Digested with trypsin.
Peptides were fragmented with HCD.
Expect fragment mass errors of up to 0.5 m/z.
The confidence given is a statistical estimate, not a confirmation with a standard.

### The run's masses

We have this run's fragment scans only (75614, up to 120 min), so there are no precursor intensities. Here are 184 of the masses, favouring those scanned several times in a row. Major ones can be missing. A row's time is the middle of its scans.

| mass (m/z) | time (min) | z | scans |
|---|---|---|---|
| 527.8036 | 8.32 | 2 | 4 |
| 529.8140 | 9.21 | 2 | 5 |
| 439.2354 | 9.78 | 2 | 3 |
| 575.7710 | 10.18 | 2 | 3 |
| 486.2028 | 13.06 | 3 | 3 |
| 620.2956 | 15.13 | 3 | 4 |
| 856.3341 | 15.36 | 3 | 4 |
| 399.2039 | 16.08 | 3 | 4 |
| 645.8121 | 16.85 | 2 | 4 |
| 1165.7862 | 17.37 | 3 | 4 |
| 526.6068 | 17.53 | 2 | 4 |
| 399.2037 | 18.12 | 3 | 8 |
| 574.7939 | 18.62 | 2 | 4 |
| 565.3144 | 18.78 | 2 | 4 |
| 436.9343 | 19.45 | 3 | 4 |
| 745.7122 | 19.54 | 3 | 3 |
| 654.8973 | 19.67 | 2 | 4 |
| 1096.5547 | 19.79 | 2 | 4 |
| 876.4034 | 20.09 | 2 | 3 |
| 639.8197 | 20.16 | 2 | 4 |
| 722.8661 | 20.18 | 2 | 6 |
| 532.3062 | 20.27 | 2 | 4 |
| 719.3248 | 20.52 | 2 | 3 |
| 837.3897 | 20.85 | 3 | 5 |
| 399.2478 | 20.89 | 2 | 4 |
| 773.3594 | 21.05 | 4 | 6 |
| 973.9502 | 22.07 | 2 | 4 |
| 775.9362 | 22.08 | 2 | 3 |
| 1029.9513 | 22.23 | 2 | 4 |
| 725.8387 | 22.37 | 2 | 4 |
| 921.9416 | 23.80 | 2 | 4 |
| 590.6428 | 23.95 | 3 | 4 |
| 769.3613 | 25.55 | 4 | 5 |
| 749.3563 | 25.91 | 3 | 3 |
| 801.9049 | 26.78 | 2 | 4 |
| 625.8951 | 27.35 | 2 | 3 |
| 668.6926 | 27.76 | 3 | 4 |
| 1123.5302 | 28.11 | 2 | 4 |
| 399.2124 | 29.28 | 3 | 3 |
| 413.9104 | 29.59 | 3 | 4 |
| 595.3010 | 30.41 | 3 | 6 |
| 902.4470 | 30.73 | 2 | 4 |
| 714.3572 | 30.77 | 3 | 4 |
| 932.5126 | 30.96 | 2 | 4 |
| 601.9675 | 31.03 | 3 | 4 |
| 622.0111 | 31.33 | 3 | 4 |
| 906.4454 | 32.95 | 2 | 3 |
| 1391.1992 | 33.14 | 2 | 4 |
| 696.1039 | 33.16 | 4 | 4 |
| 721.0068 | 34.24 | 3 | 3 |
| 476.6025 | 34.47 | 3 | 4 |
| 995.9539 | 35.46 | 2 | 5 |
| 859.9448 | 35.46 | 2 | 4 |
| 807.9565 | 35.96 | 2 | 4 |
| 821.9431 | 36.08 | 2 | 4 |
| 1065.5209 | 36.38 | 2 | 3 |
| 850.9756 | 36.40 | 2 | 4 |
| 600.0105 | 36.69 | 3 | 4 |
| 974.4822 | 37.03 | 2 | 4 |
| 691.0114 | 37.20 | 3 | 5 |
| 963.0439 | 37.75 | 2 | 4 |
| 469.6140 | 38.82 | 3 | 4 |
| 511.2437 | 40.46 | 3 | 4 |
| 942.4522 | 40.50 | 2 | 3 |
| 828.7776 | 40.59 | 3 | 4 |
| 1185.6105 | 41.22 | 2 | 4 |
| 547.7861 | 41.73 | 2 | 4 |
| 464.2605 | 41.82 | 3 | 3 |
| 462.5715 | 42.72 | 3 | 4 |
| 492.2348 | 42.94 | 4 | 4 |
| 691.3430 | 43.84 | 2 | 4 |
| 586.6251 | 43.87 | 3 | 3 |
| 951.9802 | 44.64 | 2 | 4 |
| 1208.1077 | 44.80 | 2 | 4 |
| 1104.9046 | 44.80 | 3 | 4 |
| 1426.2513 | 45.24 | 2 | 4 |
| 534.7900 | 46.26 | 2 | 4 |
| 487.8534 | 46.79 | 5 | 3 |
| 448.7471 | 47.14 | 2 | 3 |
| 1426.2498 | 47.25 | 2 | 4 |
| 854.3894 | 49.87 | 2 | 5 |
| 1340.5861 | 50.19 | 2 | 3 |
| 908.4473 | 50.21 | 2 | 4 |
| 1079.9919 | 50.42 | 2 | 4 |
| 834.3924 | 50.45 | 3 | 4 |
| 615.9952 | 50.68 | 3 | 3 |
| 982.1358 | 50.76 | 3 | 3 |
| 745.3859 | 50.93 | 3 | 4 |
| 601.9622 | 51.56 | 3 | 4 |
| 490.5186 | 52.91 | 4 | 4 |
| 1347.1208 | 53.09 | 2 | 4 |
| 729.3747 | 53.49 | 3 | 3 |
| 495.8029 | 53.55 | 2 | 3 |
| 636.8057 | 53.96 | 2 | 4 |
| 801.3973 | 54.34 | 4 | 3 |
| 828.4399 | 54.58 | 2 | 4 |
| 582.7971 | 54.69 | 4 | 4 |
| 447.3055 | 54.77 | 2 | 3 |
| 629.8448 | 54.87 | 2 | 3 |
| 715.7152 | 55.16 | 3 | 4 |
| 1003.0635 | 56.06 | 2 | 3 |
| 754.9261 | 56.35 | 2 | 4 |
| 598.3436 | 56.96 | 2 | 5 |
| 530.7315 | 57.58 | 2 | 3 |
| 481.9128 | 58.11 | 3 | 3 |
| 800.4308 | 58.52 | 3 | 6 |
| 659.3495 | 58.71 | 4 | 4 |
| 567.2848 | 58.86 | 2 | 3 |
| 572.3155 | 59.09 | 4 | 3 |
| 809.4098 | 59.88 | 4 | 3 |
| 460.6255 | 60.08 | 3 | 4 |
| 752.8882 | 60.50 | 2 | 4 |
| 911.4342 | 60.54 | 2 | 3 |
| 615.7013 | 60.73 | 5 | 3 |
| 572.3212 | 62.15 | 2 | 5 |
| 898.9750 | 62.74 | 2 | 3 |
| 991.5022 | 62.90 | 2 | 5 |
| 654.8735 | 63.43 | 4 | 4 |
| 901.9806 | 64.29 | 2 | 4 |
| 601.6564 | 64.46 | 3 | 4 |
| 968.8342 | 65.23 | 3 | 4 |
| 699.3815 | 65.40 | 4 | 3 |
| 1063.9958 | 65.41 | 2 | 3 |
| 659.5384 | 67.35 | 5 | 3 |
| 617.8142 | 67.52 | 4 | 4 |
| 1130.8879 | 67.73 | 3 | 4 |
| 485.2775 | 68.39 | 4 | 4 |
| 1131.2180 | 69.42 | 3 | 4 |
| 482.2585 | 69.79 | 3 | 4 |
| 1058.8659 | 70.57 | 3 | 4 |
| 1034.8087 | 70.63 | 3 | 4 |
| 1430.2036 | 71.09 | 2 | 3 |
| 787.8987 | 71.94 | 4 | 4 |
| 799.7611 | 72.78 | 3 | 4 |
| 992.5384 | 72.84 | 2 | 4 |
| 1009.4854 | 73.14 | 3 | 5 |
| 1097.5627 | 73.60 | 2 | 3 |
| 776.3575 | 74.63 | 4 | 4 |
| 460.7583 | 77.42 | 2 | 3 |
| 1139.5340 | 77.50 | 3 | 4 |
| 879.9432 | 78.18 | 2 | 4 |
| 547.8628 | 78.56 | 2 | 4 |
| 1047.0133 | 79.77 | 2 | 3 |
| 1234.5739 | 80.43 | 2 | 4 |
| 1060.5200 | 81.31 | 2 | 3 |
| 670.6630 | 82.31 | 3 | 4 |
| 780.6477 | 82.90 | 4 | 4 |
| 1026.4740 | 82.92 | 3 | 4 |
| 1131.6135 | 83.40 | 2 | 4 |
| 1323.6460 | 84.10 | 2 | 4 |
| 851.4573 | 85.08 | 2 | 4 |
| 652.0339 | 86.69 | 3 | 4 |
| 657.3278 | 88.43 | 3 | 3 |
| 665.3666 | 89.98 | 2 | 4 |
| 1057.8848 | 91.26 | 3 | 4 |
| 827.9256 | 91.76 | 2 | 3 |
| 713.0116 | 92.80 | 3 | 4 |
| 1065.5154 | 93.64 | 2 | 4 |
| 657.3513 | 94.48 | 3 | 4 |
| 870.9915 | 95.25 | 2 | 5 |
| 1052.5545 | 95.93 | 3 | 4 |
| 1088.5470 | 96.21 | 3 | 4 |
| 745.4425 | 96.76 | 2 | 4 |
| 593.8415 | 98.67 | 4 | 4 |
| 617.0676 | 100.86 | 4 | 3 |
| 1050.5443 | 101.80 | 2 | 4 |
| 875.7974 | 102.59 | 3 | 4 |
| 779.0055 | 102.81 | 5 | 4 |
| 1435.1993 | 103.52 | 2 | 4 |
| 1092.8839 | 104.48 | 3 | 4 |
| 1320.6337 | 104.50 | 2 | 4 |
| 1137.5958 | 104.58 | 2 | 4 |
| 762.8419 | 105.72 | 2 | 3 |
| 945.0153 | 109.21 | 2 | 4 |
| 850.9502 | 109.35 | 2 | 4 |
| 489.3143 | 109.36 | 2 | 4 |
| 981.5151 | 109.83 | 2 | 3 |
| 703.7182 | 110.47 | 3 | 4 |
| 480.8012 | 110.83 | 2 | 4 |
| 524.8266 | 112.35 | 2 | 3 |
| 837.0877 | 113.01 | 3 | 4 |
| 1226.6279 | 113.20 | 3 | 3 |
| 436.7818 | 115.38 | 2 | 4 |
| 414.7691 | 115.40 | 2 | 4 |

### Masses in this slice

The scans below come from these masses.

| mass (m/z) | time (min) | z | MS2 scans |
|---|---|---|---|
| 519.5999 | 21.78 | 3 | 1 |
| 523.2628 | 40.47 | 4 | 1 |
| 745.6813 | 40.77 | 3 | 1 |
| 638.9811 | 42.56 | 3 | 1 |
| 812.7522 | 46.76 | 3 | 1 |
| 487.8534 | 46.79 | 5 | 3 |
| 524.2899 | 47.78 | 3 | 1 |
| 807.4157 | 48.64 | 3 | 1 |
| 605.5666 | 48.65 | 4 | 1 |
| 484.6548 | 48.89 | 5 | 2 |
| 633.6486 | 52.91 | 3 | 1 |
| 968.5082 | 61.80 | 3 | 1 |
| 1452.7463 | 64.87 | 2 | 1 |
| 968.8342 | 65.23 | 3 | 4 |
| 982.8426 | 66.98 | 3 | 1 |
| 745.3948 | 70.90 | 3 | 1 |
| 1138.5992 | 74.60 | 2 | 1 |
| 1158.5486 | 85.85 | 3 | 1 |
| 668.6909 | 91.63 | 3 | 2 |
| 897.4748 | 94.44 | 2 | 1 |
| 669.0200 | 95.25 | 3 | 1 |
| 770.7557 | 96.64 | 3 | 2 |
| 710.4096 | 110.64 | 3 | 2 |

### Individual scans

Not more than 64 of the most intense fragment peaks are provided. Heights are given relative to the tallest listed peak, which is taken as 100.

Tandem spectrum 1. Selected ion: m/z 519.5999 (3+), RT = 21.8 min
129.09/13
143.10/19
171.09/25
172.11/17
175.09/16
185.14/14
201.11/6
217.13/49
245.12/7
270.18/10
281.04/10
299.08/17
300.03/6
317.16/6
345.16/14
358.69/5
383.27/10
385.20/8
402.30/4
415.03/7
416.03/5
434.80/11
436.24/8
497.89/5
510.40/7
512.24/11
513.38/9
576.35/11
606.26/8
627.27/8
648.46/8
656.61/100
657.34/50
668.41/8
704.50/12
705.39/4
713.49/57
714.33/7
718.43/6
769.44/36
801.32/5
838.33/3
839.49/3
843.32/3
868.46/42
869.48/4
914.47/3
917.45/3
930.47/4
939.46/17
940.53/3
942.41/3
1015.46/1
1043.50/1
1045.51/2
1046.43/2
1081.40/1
Peptide call: MLTIRVTDDEHAR
Posterior probability: 99%
Runners-up: none close
Assigned peaks: 175.09: y_1 +R, 383.27: y_3 +HA, 512.24: y_4 +E, 627.27: y_5 +D, 843.32: y_7 +TD, 942.41: y_8 +V, 606.26: y_10^2 +IR, 713.49: y_12^2 +LT, 245.12: b_2 +ML, 930.47: b_8, 1045.51: b_9 +D, 704.50: y_12-H2O^2, 217.13: a_2, 656.61: b_11^2 or y_11^2

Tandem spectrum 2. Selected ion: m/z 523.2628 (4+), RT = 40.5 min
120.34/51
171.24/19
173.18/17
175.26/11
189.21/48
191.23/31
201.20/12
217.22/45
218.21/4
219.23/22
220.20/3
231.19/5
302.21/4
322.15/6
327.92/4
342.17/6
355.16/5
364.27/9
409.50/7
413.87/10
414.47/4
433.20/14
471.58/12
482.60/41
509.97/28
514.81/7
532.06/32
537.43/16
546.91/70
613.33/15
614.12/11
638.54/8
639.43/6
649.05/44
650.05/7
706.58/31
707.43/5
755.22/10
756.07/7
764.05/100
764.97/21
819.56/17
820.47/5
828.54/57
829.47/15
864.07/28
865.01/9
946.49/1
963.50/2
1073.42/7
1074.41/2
Peptide call: SEFAEN(deam)DAYVHATPLIRR
Posterior probability: 95%
Runners-up: none close
Assigned peaks: 175.26: y_1 +R, 327.92: y_5^2, 413.87: y_7^2 +AT, 963.50: y_8 +H, 482.60: y_8^2, 532.06: y_9^2 +V, 355.16: y_9^3, 613.33: y_10^2 +Y, 409.50: y_10^3, 649.05: y_11^2 +A, 706.58: y_12^2 +D, 471.58: y_12^3, 764.05: y_13^2 +N(deam), 509.97: y_13^3, 828.54: y_14^2 +E, 864.07: y_15^2 +A, 217.22: b_2 +SE, 364.27: b_3 +F, 514.81: b_9^2, 819.56: y_14-H2O^2, 189.21: a_2, 433.20: y_11^3 or b_8^2, 120.34: imm(F)

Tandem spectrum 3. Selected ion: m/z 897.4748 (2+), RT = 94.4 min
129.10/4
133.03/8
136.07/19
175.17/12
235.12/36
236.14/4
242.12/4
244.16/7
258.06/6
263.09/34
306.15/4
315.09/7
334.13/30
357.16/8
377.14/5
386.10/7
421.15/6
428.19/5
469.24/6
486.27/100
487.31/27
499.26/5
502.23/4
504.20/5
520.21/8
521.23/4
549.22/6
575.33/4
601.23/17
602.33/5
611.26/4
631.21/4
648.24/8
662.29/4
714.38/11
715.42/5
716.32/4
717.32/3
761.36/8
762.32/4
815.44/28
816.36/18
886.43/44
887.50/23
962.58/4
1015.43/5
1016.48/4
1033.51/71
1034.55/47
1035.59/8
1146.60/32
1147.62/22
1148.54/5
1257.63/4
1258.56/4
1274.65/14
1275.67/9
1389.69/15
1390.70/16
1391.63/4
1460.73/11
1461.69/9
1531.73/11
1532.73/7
Peptide call: VYAADQLFATLDPTLR
Posterior probability: 99%
Runners-up: none close
Assigned peaks: 175.17: y_1 +R, 486.27: y_4 +PTL, 601.23: y_5 +D, 714.38: y_6 +L, 815.44: y_7 +T, 886.43: y_8 +A, 1033.51: y_9 +F, 1146.60: y_10 +L, 1274.65: y_11 +Q, 1389.69: y_12 +D, 1460.73: y_13 +A, 1531.73: y_14 +A, 263.09: b_2 +VY, 334.13: b_3 +A, 520.21: b_5 +AD, 648.24: b_6 +Q, 761.36: b_7 +L, 469.24: y_4-NH3, 1015.43: y_9-H2O, 1257.63: y_11-NH3, 502.23: b_5-H2O, 631.21: b_6-NH3, 235.12: a_2, 306.15: a_3, 377.14: a_4, 136.07: imm(Y), 487.31: y_4 13C, 602.33: y_5 13C, 715.42: y_6 13C, 762.32: b_7 13C, 816.36: y_7 13C, 887.50: y_8 13C, 1034.55: y_9 13C, 1147.62: y_10 13C, 1258.56: y_11-NH3 13C, 1275.67: y_11 13C, 1390.70: y_12 13C, 1461.69: y_13 13C, 1532.73: y_14 13C

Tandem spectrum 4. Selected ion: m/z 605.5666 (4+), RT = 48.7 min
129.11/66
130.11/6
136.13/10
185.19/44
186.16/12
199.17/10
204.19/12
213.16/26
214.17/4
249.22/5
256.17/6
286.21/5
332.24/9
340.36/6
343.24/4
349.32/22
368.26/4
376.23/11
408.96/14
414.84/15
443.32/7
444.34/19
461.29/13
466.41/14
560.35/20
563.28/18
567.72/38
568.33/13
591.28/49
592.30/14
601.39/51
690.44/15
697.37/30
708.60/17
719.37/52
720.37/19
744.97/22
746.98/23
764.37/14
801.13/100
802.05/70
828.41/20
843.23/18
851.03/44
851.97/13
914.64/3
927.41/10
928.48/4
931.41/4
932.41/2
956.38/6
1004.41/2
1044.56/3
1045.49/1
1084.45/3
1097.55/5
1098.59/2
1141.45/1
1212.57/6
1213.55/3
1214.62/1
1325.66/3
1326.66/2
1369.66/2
Peptide call: RDATFKPDYLDGLVMHVEKGK
Posterior probability: 99%
Runners-up: none close
Assigned peaks: 204.19: y_2 +GK, 332.24: y_3 +K, 461.29: y_4 +E, 560.35: y_5 +V, 697.37: y_6 +H, 349.32: y_6^2, 828.41: y_7 +M, 414.84: y_7^2, 927.41: y_8 +V, 1097.55: y_10 +GL, 1212.57: y_11 +D, 1325.66: y_12 +L, 744.97: y_13^2 +Y, 851.03: y_15^2 +PD, 567.72: y_15^3, 343.24: b_3 +RDA, 591.28: b_5 +TF, 719.37: b_6 +K, 408.96: b_7^2 +P, 931.41: b_8 +D, 466.41: b_8^2, 690.44: b_12^2, 746.98: b_13^2 +L, 1044.56: b_18^2, 443.32: y_4-H2O, 563.28: a_5, 129.11: a_1 or y_1-H2O, 601.39: prec-H2O^4, 136.13: imm(Y), 592.30: b_5 13C, 720.37: b_6 13C, 928.48: y_8 13C, 932.41: b_8 13C, 1098.59: y_10 13C, 1213.55: y_11 13C, 1326.66: y_12 13C

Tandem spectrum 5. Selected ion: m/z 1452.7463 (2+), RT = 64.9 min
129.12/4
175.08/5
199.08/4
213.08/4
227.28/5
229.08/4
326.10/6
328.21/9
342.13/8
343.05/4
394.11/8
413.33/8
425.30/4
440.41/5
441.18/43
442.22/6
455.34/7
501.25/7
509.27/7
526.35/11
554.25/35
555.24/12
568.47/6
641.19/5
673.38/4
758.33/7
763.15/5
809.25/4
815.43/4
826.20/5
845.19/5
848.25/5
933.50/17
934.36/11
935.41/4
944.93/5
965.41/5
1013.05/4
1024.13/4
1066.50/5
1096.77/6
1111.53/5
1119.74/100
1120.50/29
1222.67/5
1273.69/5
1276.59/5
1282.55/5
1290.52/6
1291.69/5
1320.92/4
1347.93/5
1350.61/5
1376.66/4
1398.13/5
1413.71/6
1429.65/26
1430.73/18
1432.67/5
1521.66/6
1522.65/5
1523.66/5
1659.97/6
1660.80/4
Peptide call: ILDVLIPPAKNNWGQTEQQ(deam)QEPSAAR
Posterior probability: 15%
Runners-up: ILDVLIPPAKNNWGQTEQ(deam)QQEPSAAR 15%; ILDVLIPPAKNNWGQ(deam)TEQQQEPSAAR 10%; ILDVLIPPAKN(deam)NWGQTEQQQEPSAAR 5%
The doubt is over which residue is modified.
Assigned peaks for the first candidate: 175.08: y_1 +R, 501.25: y_5, 758.33: y_7 +QE, 1119.74: y_20^2, 227.28: b_2 +IL, 342.13: b_3 +D, 441.18: b_4 +V, 554.25: b_5 +L, 1659.97: b_15, 229.08: y_2-NH3, 199.08: a_2, 413.33: a_4, 526.35: a_5, 442.22: b_4 13C, 555.24: b_5 13C, 1660.80: b_15 13C

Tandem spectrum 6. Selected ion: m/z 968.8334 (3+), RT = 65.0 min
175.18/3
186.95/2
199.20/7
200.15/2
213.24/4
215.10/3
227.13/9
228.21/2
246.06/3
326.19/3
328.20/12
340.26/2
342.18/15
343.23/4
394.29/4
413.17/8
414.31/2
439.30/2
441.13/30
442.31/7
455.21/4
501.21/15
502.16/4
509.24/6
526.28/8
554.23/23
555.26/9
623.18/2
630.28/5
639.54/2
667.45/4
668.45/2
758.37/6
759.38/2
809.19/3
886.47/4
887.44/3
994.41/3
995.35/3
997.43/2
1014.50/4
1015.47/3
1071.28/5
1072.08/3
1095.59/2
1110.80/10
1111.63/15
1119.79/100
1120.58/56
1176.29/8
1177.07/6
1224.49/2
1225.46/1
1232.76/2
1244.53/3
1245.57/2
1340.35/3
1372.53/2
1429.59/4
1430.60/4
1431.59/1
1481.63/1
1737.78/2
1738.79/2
Peptide call: ILDVLIPPAKN(deam)NWGQTEQQQEPSAAR
Posterior probability: 40%
Runners-up: ILDVLIPPAKNN(deam)WGQTEQQQEPSAAR 20%; ILDVLIPPAKNNWGQ(deam)TEQQQEPSAAR 10%; ILDVLIPPAKNNWGQTEQ(deam)QQEPSAAR 10%
The doubt is over which residue is modified.
Assigned peaks for the first candidate: 175.18: y_1 +R, 246.06: y_2 +A, 501.21: y_5 +PSA, 630.28: y_6 +E, 758.37: y_7 +Q, 886.47: y_8 +Q, 1014.50: y_9 +Q, 1244.53: y_11 +TE, 1372.53: y_12 +Q, 1429.59: y_13 +G, 1119.79: y_20^2, 1176.29: y_21^2 +I, 1232.76: y_22^2 +L, 227.13: b_2 +IL, 342.18: b_3 +D, 441.13: b_4 +V, 554.23: b_5 +L, 667.45: b_6 +I, 199.20: a_2, 413.17: a_4, 526.28: a_5, 1110.80: y_20-H2O^2 or y_20-NH3^2, 442.31: b_4 13C, 502.16: y_5 13C, 555.26: b_5 13C, 668.45: b_6 13C, 759.38: y_7 13C, 887.44: y_8 13C, 1015.47: y_9 13C, 1245.57: y_11 13C, 1430.60: y_13 13C

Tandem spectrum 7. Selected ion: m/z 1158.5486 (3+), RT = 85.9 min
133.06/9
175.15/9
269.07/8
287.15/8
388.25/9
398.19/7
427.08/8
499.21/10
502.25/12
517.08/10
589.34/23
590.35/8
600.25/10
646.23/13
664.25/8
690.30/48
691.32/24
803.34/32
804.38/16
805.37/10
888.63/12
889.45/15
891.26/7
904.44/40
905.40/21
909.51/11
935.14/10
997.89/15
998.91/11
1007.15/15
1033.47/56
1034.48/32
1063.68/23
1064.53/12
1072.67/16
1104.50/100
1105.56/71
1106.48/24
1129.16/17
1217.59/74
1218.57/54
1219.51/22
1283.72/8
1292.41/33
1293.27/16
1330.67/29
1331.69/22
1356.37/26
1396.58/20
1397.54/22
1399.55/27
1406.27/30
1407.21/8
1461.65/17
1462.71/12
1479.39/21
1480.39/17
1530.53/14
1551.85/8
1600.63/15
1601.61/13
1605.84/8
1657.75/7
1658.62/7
Peptide call: GGGDETFVQGRYEGFGPNGSMIIAETLTSNVNR
Posterior probability: 99%
Runners-up: none close
Assigned peaks: 175.15: y_1 +R, 388.25: y_3 +VN, 502.25: y_4 +N, 589.34: y_5 +S, 690.30: y_6 +T, 803.34: y_7 +L, 904.44: y_8 +T, 1033.47: y_9 +E, 1217.59: y_11 +IA, 1330.67: y_12 +I, 1461.65: y_13 +M, 1605.84: y_15 +GS, 1292.41: y_24^2, 1356.37: y_25^2 +Q, 1479.39: y_27^2 +FV, 287.15: b_4, 517.08: b_6 +ET, 664.25: b_7 +F, 891.26: b_9 +VQ, 1396.58: b_13, 1600.63: b_15 +GF, 1657.75: b_16 +G, 935.14: b_18^2 +PN, 1007.15: b_20^2 +GS, 1072.67: b_21^2 +M, 1129.16: b_22^2 +I, 269.07: b_4-H2O, 398.19: b_5-H2O, 499.21: b_6-H2O, 646.23: b_7-H2O, 997.89: b_20-H2O^2, 1104.50: y_10 or b_11, 590.35: y_5 13C, 691.32: y_6 13C, 804.38: y_7 13C, 905.40: y_8 13C, 1034.48: y_9 13C, 1218.57: y_11 13C, 1331.69: y_12 13C, 1462.71: y_13 13C, 1601.61: b_15 13C, 1658.62: b_16 13C

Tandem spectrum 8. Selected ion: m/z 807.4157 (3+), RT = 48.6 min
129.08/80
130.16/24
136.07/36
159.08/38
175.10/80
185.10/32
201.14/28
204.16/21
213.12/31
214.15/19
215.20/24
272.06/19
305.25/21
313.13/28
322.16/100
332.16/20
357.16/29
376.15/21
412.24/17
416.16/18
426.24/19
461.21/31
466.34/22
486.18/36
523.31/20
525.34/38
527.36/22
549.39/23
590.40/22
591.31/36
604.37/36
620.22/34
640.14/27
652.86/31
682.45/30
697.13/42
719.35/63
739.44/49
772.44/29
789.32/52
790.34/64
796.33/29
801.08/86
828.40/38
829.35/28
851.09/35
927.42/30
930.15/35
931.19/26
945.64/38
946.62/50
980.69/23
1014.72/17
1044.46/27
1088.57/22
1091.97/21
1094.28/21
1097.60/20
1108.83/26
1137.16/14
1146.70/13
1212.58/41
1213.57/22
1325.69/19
Peptide call: RDATFKPDYLDGLVMHVEKGK isolated at M+1
Posterior probability: 90%
Runners-up: none close
Assigned peaks: 204.16: y_2 +GK, 332.16: y_3 +K, 461.21: y_4 +E, 828.40: y_7 +MHV, 927.42: y_8 +V, 1097.60: y_10 +GL, 549.39: y_10^2, 1212.58: y_11 +D, 1325.69: y_12 +L, 851.09: y_15^2 +PDY, 272.06: b_2 +RD, 591.31: b_5 +ATF, 719.35: b_6 +K, 466.34: b_8^2 +PD, 604.37: b_10^2 +YL, 796.33: b_14^2, 1044.46: b_18^2, 1108.83: b_19^2 +K, 739.44: b_19^3, 1137.16: b_20^2 +G, 426.24: b_4-H2O, 652.86: b_11-H2O^2, 416.16: a_4, 129.08: a_1 or y_1-H2O, 801.08: prec-H2O^3, 136.07: imm(Y), 1213.57: y_11 13C

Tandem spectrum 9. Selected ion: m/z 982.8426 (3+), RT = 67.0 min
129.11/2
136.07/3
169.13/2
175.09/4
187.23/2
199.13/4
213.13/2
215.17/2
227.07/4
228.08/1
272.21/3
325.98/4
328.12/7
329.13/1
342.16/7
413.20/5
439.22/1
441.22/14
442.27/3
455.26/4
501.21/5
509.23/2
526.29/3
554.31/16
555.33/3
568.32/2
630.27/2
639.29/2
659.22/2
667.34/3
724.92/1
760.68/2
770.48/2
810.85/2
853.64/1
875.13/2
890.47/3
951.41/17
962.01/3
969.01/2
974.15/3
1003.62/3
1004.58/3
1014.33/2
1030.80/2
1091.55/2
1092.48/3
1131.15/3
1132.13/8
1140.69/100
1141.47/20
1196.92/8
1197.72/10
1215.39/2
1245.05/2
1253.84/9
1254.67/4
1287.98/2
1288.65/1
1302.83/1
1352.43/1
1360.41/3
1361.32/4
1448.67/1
Peptide call: no peptide assigned

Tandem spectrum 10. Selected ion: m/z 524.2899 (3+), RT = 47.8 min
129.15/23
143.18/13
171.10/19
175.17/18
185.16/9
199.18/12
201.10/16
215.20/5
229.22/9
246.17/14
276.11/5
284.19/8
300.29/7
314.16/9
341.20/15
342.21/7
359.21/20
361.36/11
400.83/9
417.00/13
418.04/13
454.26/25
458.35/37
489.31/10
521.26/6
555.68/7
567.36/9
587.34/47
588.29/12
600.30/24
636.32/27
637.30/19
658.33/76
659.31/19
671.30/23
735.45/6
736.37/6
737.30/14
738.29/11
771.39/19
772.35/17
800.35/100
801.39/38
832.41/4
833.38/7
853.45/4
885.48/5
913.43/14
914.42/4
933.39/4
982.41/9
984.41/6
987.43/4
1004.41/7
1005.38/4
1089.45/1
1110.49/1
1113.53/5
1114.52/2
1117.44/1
Peptide call: SSPGQSNLNVEVLVK
Posterior probability: 90%
Runners-up: none close
Assigned peaks: 246.17: y_2 +VK, 359.21: y_3 +L, 458.35: y_4 +V, 587.34: y_5 +E, 800.35: y_7 +NV, 400.83: y_7^2, 913.43: y_8 +L, 175.17: b_2 +SS, 658.33: b_7, 771.39: b_8 +L, 885.48: b_9 +N, 984.41: b_10 +V, 1113.53: b_11 +E, 129.15: y_1-H2O, 341.20: y_3-H2O, 229.22: b_5^2 or y_2-NH3, 588.29: y_5 13C, 659.31: b_7 13C, 801.39: y_7 13C, 914.42: y_8 13C

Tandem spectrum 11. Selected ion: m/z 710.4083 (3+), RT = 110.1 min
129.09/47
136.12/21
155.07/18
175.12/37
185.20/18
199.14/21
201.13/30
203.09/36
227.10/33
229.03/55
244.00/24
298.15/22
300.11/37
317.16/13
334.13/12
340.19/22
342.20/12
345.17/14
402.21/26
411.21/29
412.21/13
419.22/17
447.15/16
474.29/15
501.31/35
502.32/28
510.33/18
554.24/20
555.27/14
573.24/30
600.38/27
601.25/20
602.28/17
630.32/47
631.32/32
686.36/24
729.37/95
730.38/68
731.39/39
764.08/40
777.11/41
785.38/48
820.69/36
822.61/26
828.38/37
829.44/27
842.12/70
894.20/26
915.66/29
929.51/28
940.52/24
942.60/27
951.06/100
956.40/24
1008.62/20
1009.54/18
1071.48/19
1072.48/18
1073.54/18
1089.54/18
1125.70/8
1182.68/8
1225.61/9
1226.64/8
Peptide call: LDAFLASIRDVAK(carb)IVEVAR
Posterior probability: 75%
Runners-up: none close
Assigned peaks: 175.12: y_1 +R, 345.17: y_3 +VA, 474.29: y_4 +E, 573.24: y_5 +V, 686.36: y_6 +I, 785.38: y_14^2, 842.12: y_15^2 +L, 915.66: y_16^2 +F, 951.06: y_17^2 +A, 1008.62: y_18^2 +D, 229.03: b_2 +LD, 300.11: b_3 +A, 447.15: b_4 +F, 828.38: b_15^2, 201.13: a_2, 419.22: a_4

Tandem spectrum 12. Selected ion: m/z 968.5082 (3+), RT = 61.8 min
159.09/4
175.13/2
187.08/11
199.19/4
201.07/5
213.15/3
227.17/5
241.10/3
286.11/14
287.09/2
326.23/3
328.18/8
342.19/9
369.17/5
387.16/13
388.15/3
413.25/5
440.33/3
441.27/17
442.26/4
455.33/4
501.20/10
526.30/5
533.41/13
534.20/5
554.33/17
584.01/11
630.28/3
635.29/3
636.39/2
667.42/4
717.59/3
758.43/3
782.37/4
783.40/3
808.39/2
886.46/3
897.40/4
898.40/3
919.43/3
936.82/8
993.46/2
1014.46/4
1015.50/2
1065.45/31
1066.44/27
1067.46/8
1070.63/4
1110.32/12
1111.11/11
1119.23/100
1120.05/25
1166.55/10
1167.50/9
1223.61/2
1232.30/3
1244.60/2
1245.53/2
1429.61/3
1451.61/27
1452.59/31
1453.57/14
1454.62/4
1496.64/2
Peptide call: ILDVLIPPAKNNWGQTEQQQEPSAAR
Posterior probability: 99%
Runners-up: none close
Assigned peaks: 175.13: y_1 +R, 501.20: y_5, 630.28: y_6 +E, 758.43: y_7 +Q, 886.46: y_8 +Q, 1014.46: y_9 +Q, 1244.60: y_11 +TE, 1429.61: y_13 +GQ, 808.39: y_14^2 +W, 1070.63: y_19^2, 1119.23: y_20^2 +P, 1232.30: y_22^2 +LI, 227.17: b_2 +IL, 342.19: b_3 +D, 441.27: b_4 +V, 554.33: b_5 +L, 667.42: b_6 +I, 387.16: y_4-NH3, 1166.55: y_21-H2O^2, 1065.45: b_19-NH3^2, 199.19: a_2, 413.25: a_4, 526.30: a_5, 1110.32: y_20-H2O^2 or y_20-NH3^2, 388.15: y_4-NH3 13C, 442.26: b_4 13C, 1015.50: y_9 13C, 1245.53: y_11 13C

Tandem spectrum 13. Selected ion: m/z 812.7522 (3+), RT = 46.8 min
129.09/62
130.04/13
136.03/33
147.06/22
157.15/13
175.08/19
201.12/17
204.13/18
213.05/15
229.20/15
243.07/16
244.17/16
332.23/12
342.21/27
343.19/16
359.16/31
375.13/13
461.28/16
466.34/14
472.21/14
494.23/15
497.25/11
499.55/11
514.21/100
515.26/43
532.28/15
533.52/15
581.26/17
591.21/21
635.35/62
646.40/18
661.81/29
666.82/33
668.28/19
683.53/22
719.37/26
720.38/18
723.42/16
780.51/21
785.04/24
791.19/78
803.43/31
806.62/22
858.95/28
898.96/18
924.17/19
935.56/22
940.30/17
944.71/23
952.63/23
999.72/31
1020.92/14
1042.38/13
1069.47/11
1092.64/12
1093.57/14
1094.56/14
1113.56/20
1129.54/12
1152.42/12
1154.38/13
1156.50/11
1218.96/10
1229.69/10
Peptide call: RDATFKPDYLDGLVM(ox)HVEKGK isolated at M+1
Posterior probability: 99%
Runners-up: none close
Assigned peaks: 147.06: y_1 +K, 204.13: y_2 +G, 332.23: y_3 +K, 461.28: y_4 +E, 472.21: y_8^2, 1113.56: y_10 +GL, 858.95: y_15^2, 591.21: b_5, 719.37: b_6 +K, 466.34: b_8^2 +PD, 661.81: b_11^2 +YLD, 129.09: a_1 or y_1-H2O, 806.62: prec-H2O^3, 136.03: imm(Y)

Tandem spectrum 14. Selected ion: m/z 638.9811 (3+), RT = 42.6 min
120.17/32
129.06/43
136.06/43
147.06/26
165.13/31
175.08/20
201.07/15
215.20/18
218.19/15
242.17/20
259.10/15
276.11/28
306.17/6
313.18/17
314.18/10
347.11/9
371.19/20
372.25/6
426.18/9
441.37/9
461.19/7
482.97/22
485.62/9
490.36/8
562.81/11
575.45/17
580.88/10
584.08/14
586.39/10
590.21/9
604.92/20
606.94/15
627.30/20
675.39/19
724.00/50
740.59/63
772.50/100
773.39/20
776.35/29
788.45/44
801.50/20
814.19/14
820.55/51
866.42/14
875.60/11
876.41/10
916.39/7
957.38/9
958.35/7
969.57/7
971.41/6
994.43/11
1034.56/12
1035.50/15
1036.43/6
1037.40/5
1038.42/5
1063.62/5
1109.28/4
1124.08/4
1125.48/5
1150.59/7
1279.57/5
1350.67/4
Peptide call: FQAM(ox)AAEGVKYLEENAK
Posterior probability: 99%
Runners-up: none close
Assigned peaks: 147.06: y_1 +K, 218.19: y_2 +A, 590.21: y_5 +EEN, 866.42: y_7 +YL, 994.43: y_8 +K, 1150.59: y_10 +GV, 1279.57: y_11 +E, 1350.67: y_12 +A, 820.55: y_15^2 +AM(ox)A, 276.11: b_2 +FQ, 347.11: b_3 +A, 606.94: b_11^2, 129.06: y_1-H2O, 201.07: y_2-NH3, 875.60: y_16-H2O^2, 259.10: b_2-NH3, 120.17: imm(F), 136.06: imm(Y)

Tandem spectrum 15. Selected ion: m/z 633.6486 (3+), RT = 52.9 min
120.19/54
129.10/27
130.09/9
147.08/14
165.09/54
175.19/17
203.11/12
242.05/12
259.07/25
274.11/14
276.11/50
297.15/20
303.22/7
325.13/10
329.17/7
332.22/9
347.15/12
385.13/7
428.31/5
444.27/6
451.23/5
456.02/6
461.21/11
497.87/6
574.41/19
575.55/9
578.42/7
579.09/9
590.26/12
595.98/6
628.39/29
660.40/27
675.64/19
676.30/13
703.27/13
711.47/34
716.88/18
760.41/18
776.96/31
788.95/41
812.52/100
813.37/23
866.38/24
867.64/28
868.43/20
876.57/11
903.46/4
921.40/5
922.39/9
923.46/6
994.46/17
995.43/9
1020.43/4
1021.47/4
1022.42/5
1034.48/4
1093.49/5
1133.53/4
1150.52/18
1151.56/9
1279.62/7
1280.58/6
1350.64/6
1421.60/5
Relative to scan 14, this peptide measures about 16.00 Da lighter. The peaks in common include that scan's b_3, y_1, y_5, y_7, y_8, y_10, y_11 and y_12. Shifted by that mass, divided by the ion's charge: that scan's y_15^2 to 812.52.
Peptide call: FQAMAAEGVKYLEENAK
Posterior probability: 99%
Runners-up: none close
Assigned peaks: 147.08: y_1 +K, 332.22: y_3 +NA, 461.21: y_4 +E, 590.26: y_5 +E, 703.27: y_6 +L, 866.38: y_7 +Y, 994.46: y_8 +K, 497.87: y_8^2, 1093.49: y_9 +V, 1150.52: y_10 +G, 1279.62: y_11 +E, 1350.64: y_12 +A, 675.64: y_12^2, 711.47: y_13^2 +A, 776.96: y_14^2 +M, 812.52: y_15^2 +A, 876.57: y_16^2 +Q, 276.11: b_2 +FQ, 347.15: b_3 +A, 129.10: y_1-H2O, 1133.53: y_10-NH3, 259.07: b_2-NH3, 329.17: b_3-H2O, 120.19: imm(F), 995.43: y_8 13C, 1151.56: y_10 13C, 1280.58: y_11 13C

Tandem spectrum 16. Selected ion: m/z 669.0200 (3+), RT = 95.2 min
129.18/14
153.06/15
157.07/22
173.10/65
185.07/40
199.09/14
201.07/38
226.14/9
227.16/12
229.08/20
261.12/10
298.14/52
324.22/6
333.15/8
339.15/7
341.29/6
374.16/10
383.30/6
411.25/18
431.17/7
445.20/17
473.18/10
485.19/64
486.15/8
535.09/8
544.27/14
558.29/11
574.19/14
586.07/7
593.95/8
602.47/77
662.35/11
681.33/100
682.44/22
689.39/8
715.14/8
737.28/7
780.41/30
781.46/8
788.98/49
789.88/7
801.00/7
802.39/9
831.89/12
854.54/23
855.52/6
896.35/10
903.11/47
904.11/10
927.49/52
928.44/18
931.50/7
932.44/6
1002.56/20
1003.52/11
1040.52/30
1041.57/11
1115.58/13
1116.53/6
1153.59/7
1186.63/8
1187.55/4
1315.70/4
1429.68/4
Peptide call: TVPMFNEALAELN(deam)KIASR
Posterior probability: 98%
Runners-up: none close
Assigned peaks: 333.15: y_3 +ASR, 574.19: y_5 +KI, 689.39: y_6 +N(deam), 802.39: y_7 +L, 931.50: y_8 +E, 1002.56: y_9 +A, 1115.58: y_10 +L, 1186.63: y_11 +A, 1315.70: y_12 +E, 1429.68: y_13 +N, 788.98: y_14^2 +F, 854.54: y_15^2 +M, 903.11: y_16^2 +P, 201.07: b_2 +TV, 298.14: b_3 +P, 780.41: b_14^2, 157.07: y_1-H2O, 411.25: b_4-H2O, 173.10: a_2, 662.35: a_6, 558.29: y_10^2 or b_5-H2O, 602.47: b_11^2 or y_16^3, 932.44: y_8 13C, 1116.53: y_10 13C, 1187.55: y_11 13C

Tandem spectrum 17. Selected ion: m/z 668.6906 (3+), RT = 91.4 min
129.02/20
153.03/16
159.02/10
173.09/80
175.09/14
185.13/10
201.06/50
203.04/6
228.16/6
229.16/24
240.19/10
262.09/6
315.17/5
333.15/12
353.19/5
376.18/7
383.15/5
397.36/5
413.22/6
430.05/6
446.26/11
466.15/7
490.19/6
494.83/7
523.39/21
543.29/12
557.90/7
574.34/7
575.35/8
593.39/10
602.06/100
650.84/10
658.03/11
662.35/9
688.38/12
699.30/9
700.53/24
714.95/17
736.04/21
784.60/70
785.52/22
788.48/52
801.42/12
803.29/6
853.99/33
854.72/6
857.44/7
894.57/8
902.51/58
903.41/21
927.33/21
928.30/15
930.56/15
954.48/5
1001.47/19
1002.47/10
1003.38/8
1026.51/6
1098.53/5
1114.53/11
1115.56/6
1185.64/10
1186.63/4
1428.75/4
Compared with scan 16, this peptide measures about 0.99 Da lighter. The peaks in common include that scan's b_2, y_3 and y_5.
Peptide call: TVPMFNEALAELNKIASR
Posterior probability: 99%
Runners-up: none close
Assigned peaks: 175.09: y_1 +R, 262.09: y_2 +S, 333.15: y_3 +A, 446.26: y_4 +I, 574.34: y_5 +K, 688.38: y_6 +N, 801.42: y_7 +L, 930.56: y_8 +E, 1001.47: y_9 +A, 1114.53: y_10 +L, 557.90: y_10^2, 1185.64: y_11 +A, 658.03: y_12^2 +E, 1428.75: y_13 +N, 714.95: y_13^2, 788.48: y_14^2 +F, 853.99: y_15^2 +M, 902.51: y_16^2 +P, 201.06: b_2 +TV, 315.17: y_3-H2O, 173.09: a_2, 662.35: a_6, 593.39: y_11^2 or b_11-H2O^2, 602.06: y_16^3 or b_11^2, 1002.47: y_9 13C, 1115.56: y_10 13C, 1186.63: y_11 13C

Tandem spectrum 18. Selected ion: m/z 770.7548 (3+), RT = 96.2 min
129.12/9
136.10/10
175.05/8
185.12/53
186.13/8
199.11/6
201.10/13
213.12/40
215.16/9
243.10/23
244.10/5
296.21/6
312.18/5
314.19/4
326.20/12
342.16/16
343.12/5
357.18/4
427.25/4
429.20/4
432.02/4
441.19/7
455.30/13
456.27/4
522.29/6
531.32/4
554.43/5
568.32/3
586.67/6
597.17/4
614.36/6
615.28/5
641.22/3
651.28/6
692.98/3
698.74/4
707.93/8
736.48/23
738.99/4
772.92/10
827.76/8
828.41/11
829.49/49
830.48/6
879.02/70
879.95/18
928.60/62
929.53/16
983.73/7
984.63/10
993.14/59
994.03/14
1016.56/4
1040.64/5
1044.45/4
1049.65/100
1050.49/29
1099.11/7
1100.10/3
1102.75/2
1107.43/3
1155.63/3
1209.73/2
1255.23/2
Peptide call: LVLEVVDAGIEEWGADRIGIR
Posterior probability: 99%
Runners-up: none close
Assigned peaks: 175.05: y_1 +R, 614.36: y_5, 522.29: y_9^2, 651.28: y_11^2 +EE, 707.93: y_12^2 +I, 736.48: y_13^2 +G, 829.49: y_15^2 +DA, 879.02: y_16^2 +V, 928.60: y_17^2 +V, 993.14: y_18^2 +E, 1049.65: y_19^2 +L, 1099.11: y_20^2 +V, 213.12: b_2 +LV, 326.20: b_3 +L, 455.30: b_4 +E, 554.43: b_5 +V, 983.73: b_18^2, 441.19: y_4-NH3, 185.12: a_2, 456.27: b_4 13C

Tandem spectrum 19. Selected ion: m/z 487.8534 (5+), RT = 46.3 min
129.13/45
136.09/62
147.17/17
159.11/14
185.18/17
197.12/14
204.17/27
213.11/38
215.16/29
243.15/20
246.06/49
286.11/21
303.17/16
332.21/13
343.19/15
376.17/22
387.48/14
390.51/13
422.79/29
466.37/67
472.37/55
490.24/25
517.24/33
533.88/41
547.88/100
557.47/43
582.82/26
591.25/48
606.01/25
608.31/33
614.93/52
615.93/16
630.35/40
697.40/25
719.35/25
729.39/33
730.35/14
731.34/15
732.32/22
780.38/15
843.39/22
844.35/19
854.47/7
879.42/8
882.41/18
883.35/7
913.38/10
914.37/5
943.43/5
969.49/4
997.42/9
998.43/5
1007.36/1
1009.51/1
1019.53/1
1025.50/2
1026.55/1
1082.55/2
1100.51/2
Relative to scan 4, the neutral mass is about 15.99 Da heavier. Recurring here: that scan's b_3, b_5, b_6, b_8^2, y_2, y_3 and y_6. Moved by the same mass, divided by the ion's charge: scan 4's y_7^2 to 422.79, y_8 to 943.43.
Peptide call: RDATFKPDYLDGLVM(ox)HVEKGK
Posterior probability: 99%
Runners-up: none close
Assigned peaks: 147.17: y_1 +K, 204.17: y_2 +G, 332.21: y_3 +K, 697.40: y_6 +HVE, 422.79: y_7^2 +M(ox), 943.43: y_8 +V, 472.37: y_8^2, 557.47: y_10^2 +GL, 614.93: y_11^2 +D, 343.19: b_3 +RDA, 591.25: b_5 +TF, 719.35: b_6 +K, 466.37: b_8^2 +PD, 547.88: b_9^2 +Y, 606.01: y_11-H2O^2, 913.38: b_8-H2O, 129.13: a_1 or y_1-H2O, 136.09: imm(Y), 914.37: b_8-H2O 13C

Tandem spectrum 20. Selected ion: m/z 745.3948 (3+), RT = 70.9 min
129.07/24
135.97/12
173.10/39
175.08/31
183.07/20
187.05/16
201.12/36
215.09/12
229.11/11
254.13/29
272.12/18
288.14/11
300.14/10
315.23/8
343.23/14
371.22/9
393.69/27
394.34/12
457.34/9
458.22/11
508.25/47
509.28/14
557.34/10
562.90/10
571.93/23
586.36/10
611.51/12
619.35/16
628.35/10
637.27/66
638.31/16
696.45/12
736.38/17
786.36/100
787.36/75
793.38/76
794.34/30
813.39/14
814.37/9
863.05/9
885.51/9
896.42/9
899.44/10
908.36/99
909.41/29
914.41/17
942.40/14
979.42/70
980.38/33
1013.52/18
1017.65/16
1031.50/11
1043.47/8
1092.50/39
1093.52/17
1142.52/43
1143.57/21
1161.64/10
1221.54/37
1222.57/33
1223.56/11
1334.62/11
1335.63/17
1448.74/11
Peptide call: VTAVDAKGATVELADGVEGYLR
Posterior probability: 99%
Runners-up: none close
Assigned peaks: 175.08: y_1 +R, 288.14: y_2 +L, 508.25: y_4 +GY, 637.27: y_5 +E, 736.38: y_6 +V, 793.38: y_7 +G, 908.36: y_8 +D, 979.42: y_9 +A, 1092.50: y_10 +L, 1221.54: y_11 +E, 611.51: y_11^2, 1017.65: y_20^2, 201.12: b_2 +VT, 272.12: b_3 +A, 371.22: b_4 +V, 557.34: b_6 +DA, 813.39: b_9 +KGA, 914.41: b_10 +T, 1013.52: b_11 +V, 1142.52: b_12 +E, 571.93: b_12^2, 628.35: b_13^2 +L, 183.07: b_2-H2O, 254.13: b_3-H2O, 896.42: b_10-H2O, 562.90: b_12-H2O^2, 173.10: a_2, 343.23: b_7^2 or a_4, 458.22: a_5 or b_10^2, 619.35: b_13-H2O^2 or y_5-H2O, 135.97: imm(Y), 509.28: y_4 13C, 638.31: y_5 13C, 794.34: y_7 13C, 814.37: b_9 13C, 909.41: y_8 13C, 980.38: y_9 13C, 1093.52: y_10 13C, 1143.57: b_12 13C, 1222.57: y_11 13C

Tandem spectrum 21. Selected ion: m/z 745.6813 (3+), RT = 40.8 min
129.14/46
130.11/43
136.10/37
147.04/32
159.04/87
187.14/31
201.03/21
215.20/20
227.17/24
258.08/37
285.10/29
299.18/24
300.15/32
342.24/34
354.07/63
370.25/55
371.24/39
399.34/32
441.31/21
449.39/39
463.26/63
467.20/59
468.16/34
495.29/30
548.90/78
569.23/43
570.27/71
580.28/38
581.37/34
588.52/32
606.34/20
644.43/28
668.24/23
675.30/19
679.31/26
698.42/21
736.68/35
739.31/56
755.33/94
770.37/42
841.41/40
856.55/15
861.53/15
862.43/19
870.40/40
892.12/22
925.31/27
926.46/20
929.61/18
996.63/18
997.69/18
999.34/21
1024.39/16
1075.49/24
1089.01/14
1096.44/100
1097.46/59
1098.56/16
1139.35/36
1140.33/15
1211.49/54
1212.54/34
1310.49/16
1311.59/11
Peptide call: HM(ox)FHVAWVDPEDPYKGYK
Posterior probability: 99%
Runners-up: none close
Assigned peaks: 147.04: y_1 +K, 495.29: y_4 +KGY, 755.33: y_6 +PY, 870.40: y_7 +D, 999.34: y_8 +E, 1096.44: y_9 +P, 548.90: y_9^2, 1211.49: y_10 +D, 606.34: y_10^2, 1310.49: y_11 +V, 569.23: b_4, 668.24: b_5 +V, 739.31: b_6 +A, 370.25: b_6^2, 925.31: b_7 +W, 463.26: b_7^2, 1024.39: b_8 +V, 570.27: b_9^2 +D, 129.14: y_1-H2O, 285.10: b_2 or b_4^2, 136.10: imm(Y), 159.04: imm(W), 926.46: b_7 13C, 1097.46: y_9 13C, 1212.54: y_10 13C, 1311.59: y_11 13C

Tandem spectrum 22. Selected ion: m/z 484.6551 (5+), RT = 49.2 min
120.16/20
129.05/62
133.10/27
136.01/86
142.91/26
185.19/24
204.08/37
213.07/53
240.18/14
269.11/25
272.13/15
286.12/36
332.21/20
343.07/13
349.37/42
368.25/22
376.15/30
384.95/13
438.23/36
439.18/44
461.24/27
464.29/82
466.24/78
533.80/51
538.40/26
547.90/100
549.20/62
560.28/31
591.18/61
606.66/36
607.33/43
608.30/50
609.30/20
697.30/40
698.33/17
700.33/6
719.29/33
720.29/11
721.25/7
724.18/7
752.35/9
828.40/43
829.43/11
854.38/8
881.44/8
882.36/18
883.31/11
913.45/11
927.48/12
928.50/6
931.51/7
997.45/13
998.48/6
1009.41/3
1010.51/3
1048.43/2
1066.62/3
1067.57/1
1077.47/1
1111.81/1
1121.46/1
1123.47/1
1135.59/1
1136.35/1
Same neutral mass as scan 4, in a different charge state. Recurring here: scan 4's y_2, y_3, y_4, y_5, y_6, y_6^2, y_7 and y_8.
Peptide call: RDATFKPDYLDGLVMHVEKGK
Posterior probability: 99%
Runners-up: none close
Assigned peaks: 204.08: y_2 +GK, 332.21: y_3 +K, 461.24: y_4 +E, 560.28: y_5 +V, 697.30: y_6 +H, 349.37: y_6^2, 828.40: y_7 +M, 927.48: y_8 +V, 464.29: y_8^2, 549.20: y_10^2 +GL, 606.66: y_11^2 +D, 272.13: b_2 +RD, 343.07: b_3 +A, 591.18: b_5 +TF, 719.29: b_6 +K, 931.51: b_8 +PD, 466.24: b_8^2, 547.90: b_9^2 +Y, 913.45: b_8-H2O, 129.05: a_1 or y_1-H2O, 120.16: imm(F), 136.01: imm(Y), 698.33: y_6 13C, 720.29: b_6 13C, 829.43: y_7 13C, 928.50: y_8 13C

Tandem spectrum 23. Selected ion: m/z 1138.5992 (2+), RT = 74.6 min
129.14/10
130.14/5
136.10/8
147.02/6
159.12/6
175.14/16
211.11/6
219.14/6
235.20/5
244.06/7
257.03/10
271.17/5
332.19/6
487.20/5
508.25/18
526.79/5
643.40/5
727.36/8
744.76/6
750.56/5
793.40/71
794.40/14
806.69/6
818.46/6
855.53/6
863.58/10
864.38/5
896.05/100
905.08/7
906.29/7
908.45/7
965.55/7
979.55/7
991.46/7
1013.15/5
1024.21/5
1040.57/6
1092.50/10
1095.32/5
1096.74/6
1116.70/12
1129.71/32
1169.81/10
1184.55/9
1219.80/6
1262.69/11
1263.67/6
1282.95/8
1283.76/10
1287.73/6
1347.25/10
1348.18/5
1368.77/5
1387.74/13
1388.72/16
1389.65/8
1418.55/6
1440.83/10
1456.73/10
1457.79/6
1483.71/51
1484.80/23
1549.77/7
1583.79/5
Peptide call: VTAVDAK(ac)GATVELADGVEGYLR
Posterior probability: 35%
Runners-up: none close
Assigned peaks: 175.14: y_1 +R, 508.25: y_4 +GYL, 793.40: y_7 +GVE, 908.45: y_8 +D, 979.55: y_9 +A, 1092.50: y_10 +L, 1549.77: y_15, 896.05: y_17^2 +AK(ac), 727.36: b_7, 855.53: b_9 +GA, 1184.55: b_12 +TVE, 1368.77: b_14 +LA, 1483.71: b_15 +D, 271.17: y_2-NH3, 244.06: a_3, 1129.71: prec-H2O^2, 136.10: imm(Y), 794.40: y_7 13C, 1484.80: b_15 13C

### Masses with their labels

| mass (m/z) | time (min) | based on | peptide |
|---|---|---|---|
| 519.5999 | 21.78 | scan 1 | MLTIRVTDDEHAR |
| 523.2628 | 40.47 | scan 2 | SEFAEN(deam)DAYVHATPLIRR |
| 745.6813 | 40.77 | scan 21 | HM(ox)FHVAWVDPEDPYKGYK |
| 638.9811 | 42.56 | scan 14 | FQAM(ox)AAEGVKYLEENAK |
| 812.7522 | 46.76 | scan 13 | RDATFKPDYLDGLVM(ox)HVEKGK isolated at M+1 |
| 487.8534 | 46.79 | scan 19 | RDATFKPDYLDGLVM(ox)HVEKGK |
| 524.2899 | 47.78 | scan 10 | SSPGQSNLNVEVLVK |
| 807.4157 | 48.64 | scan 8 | RDATFKPDYLDGLVMHVEKGK isolated at M+1 |
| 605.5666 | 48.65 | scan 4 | RDATFKPDYLDGLVMHVEKGK |
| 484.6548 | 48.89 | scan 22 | RDATFKPDYLDGLVMHVEKGK |
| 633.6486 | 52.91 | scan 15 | FQAMAAEGVKYLEENAK |
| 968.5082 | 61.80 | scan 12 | ILDVLIPPAKNNWGQTEQQQEPSAAR |
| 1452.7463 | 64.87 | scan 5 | ILDVLIPPAKNNWGQTEQQ(deam)QEPSAAR (only a guess) |
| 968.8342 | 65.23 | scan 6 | ILDVLIPPAKN(deam)NWGQTEQQQEPSAAR (only a guess) |
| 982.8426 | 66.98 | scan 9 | unassigned |
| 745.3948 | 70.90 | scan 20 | VTAVDAKGATVELADGVEGYLR |
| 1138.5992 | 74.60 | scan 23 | VTAVDAK(ac)GATVELADGVEGYLR (only a guess) |
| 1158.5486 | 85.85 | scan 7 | GGGDETFVQGRYEGFGPNGSMIIAETLTSNVNR |
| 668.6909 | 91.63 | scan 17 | TVPMFNEALAELNKIASR |
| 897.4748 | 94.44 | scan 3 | VYAADQLFATLDPTLR |
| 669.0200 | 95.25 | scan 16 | TVPMFNEALAELN(deam)KIASR |
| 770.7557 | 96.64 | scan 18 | LVLEVVDAGIEEWGADRIGIR |
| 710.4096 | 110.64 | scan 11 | LDAFLASIRDVAK(carb)IVEVAR (uncertain) |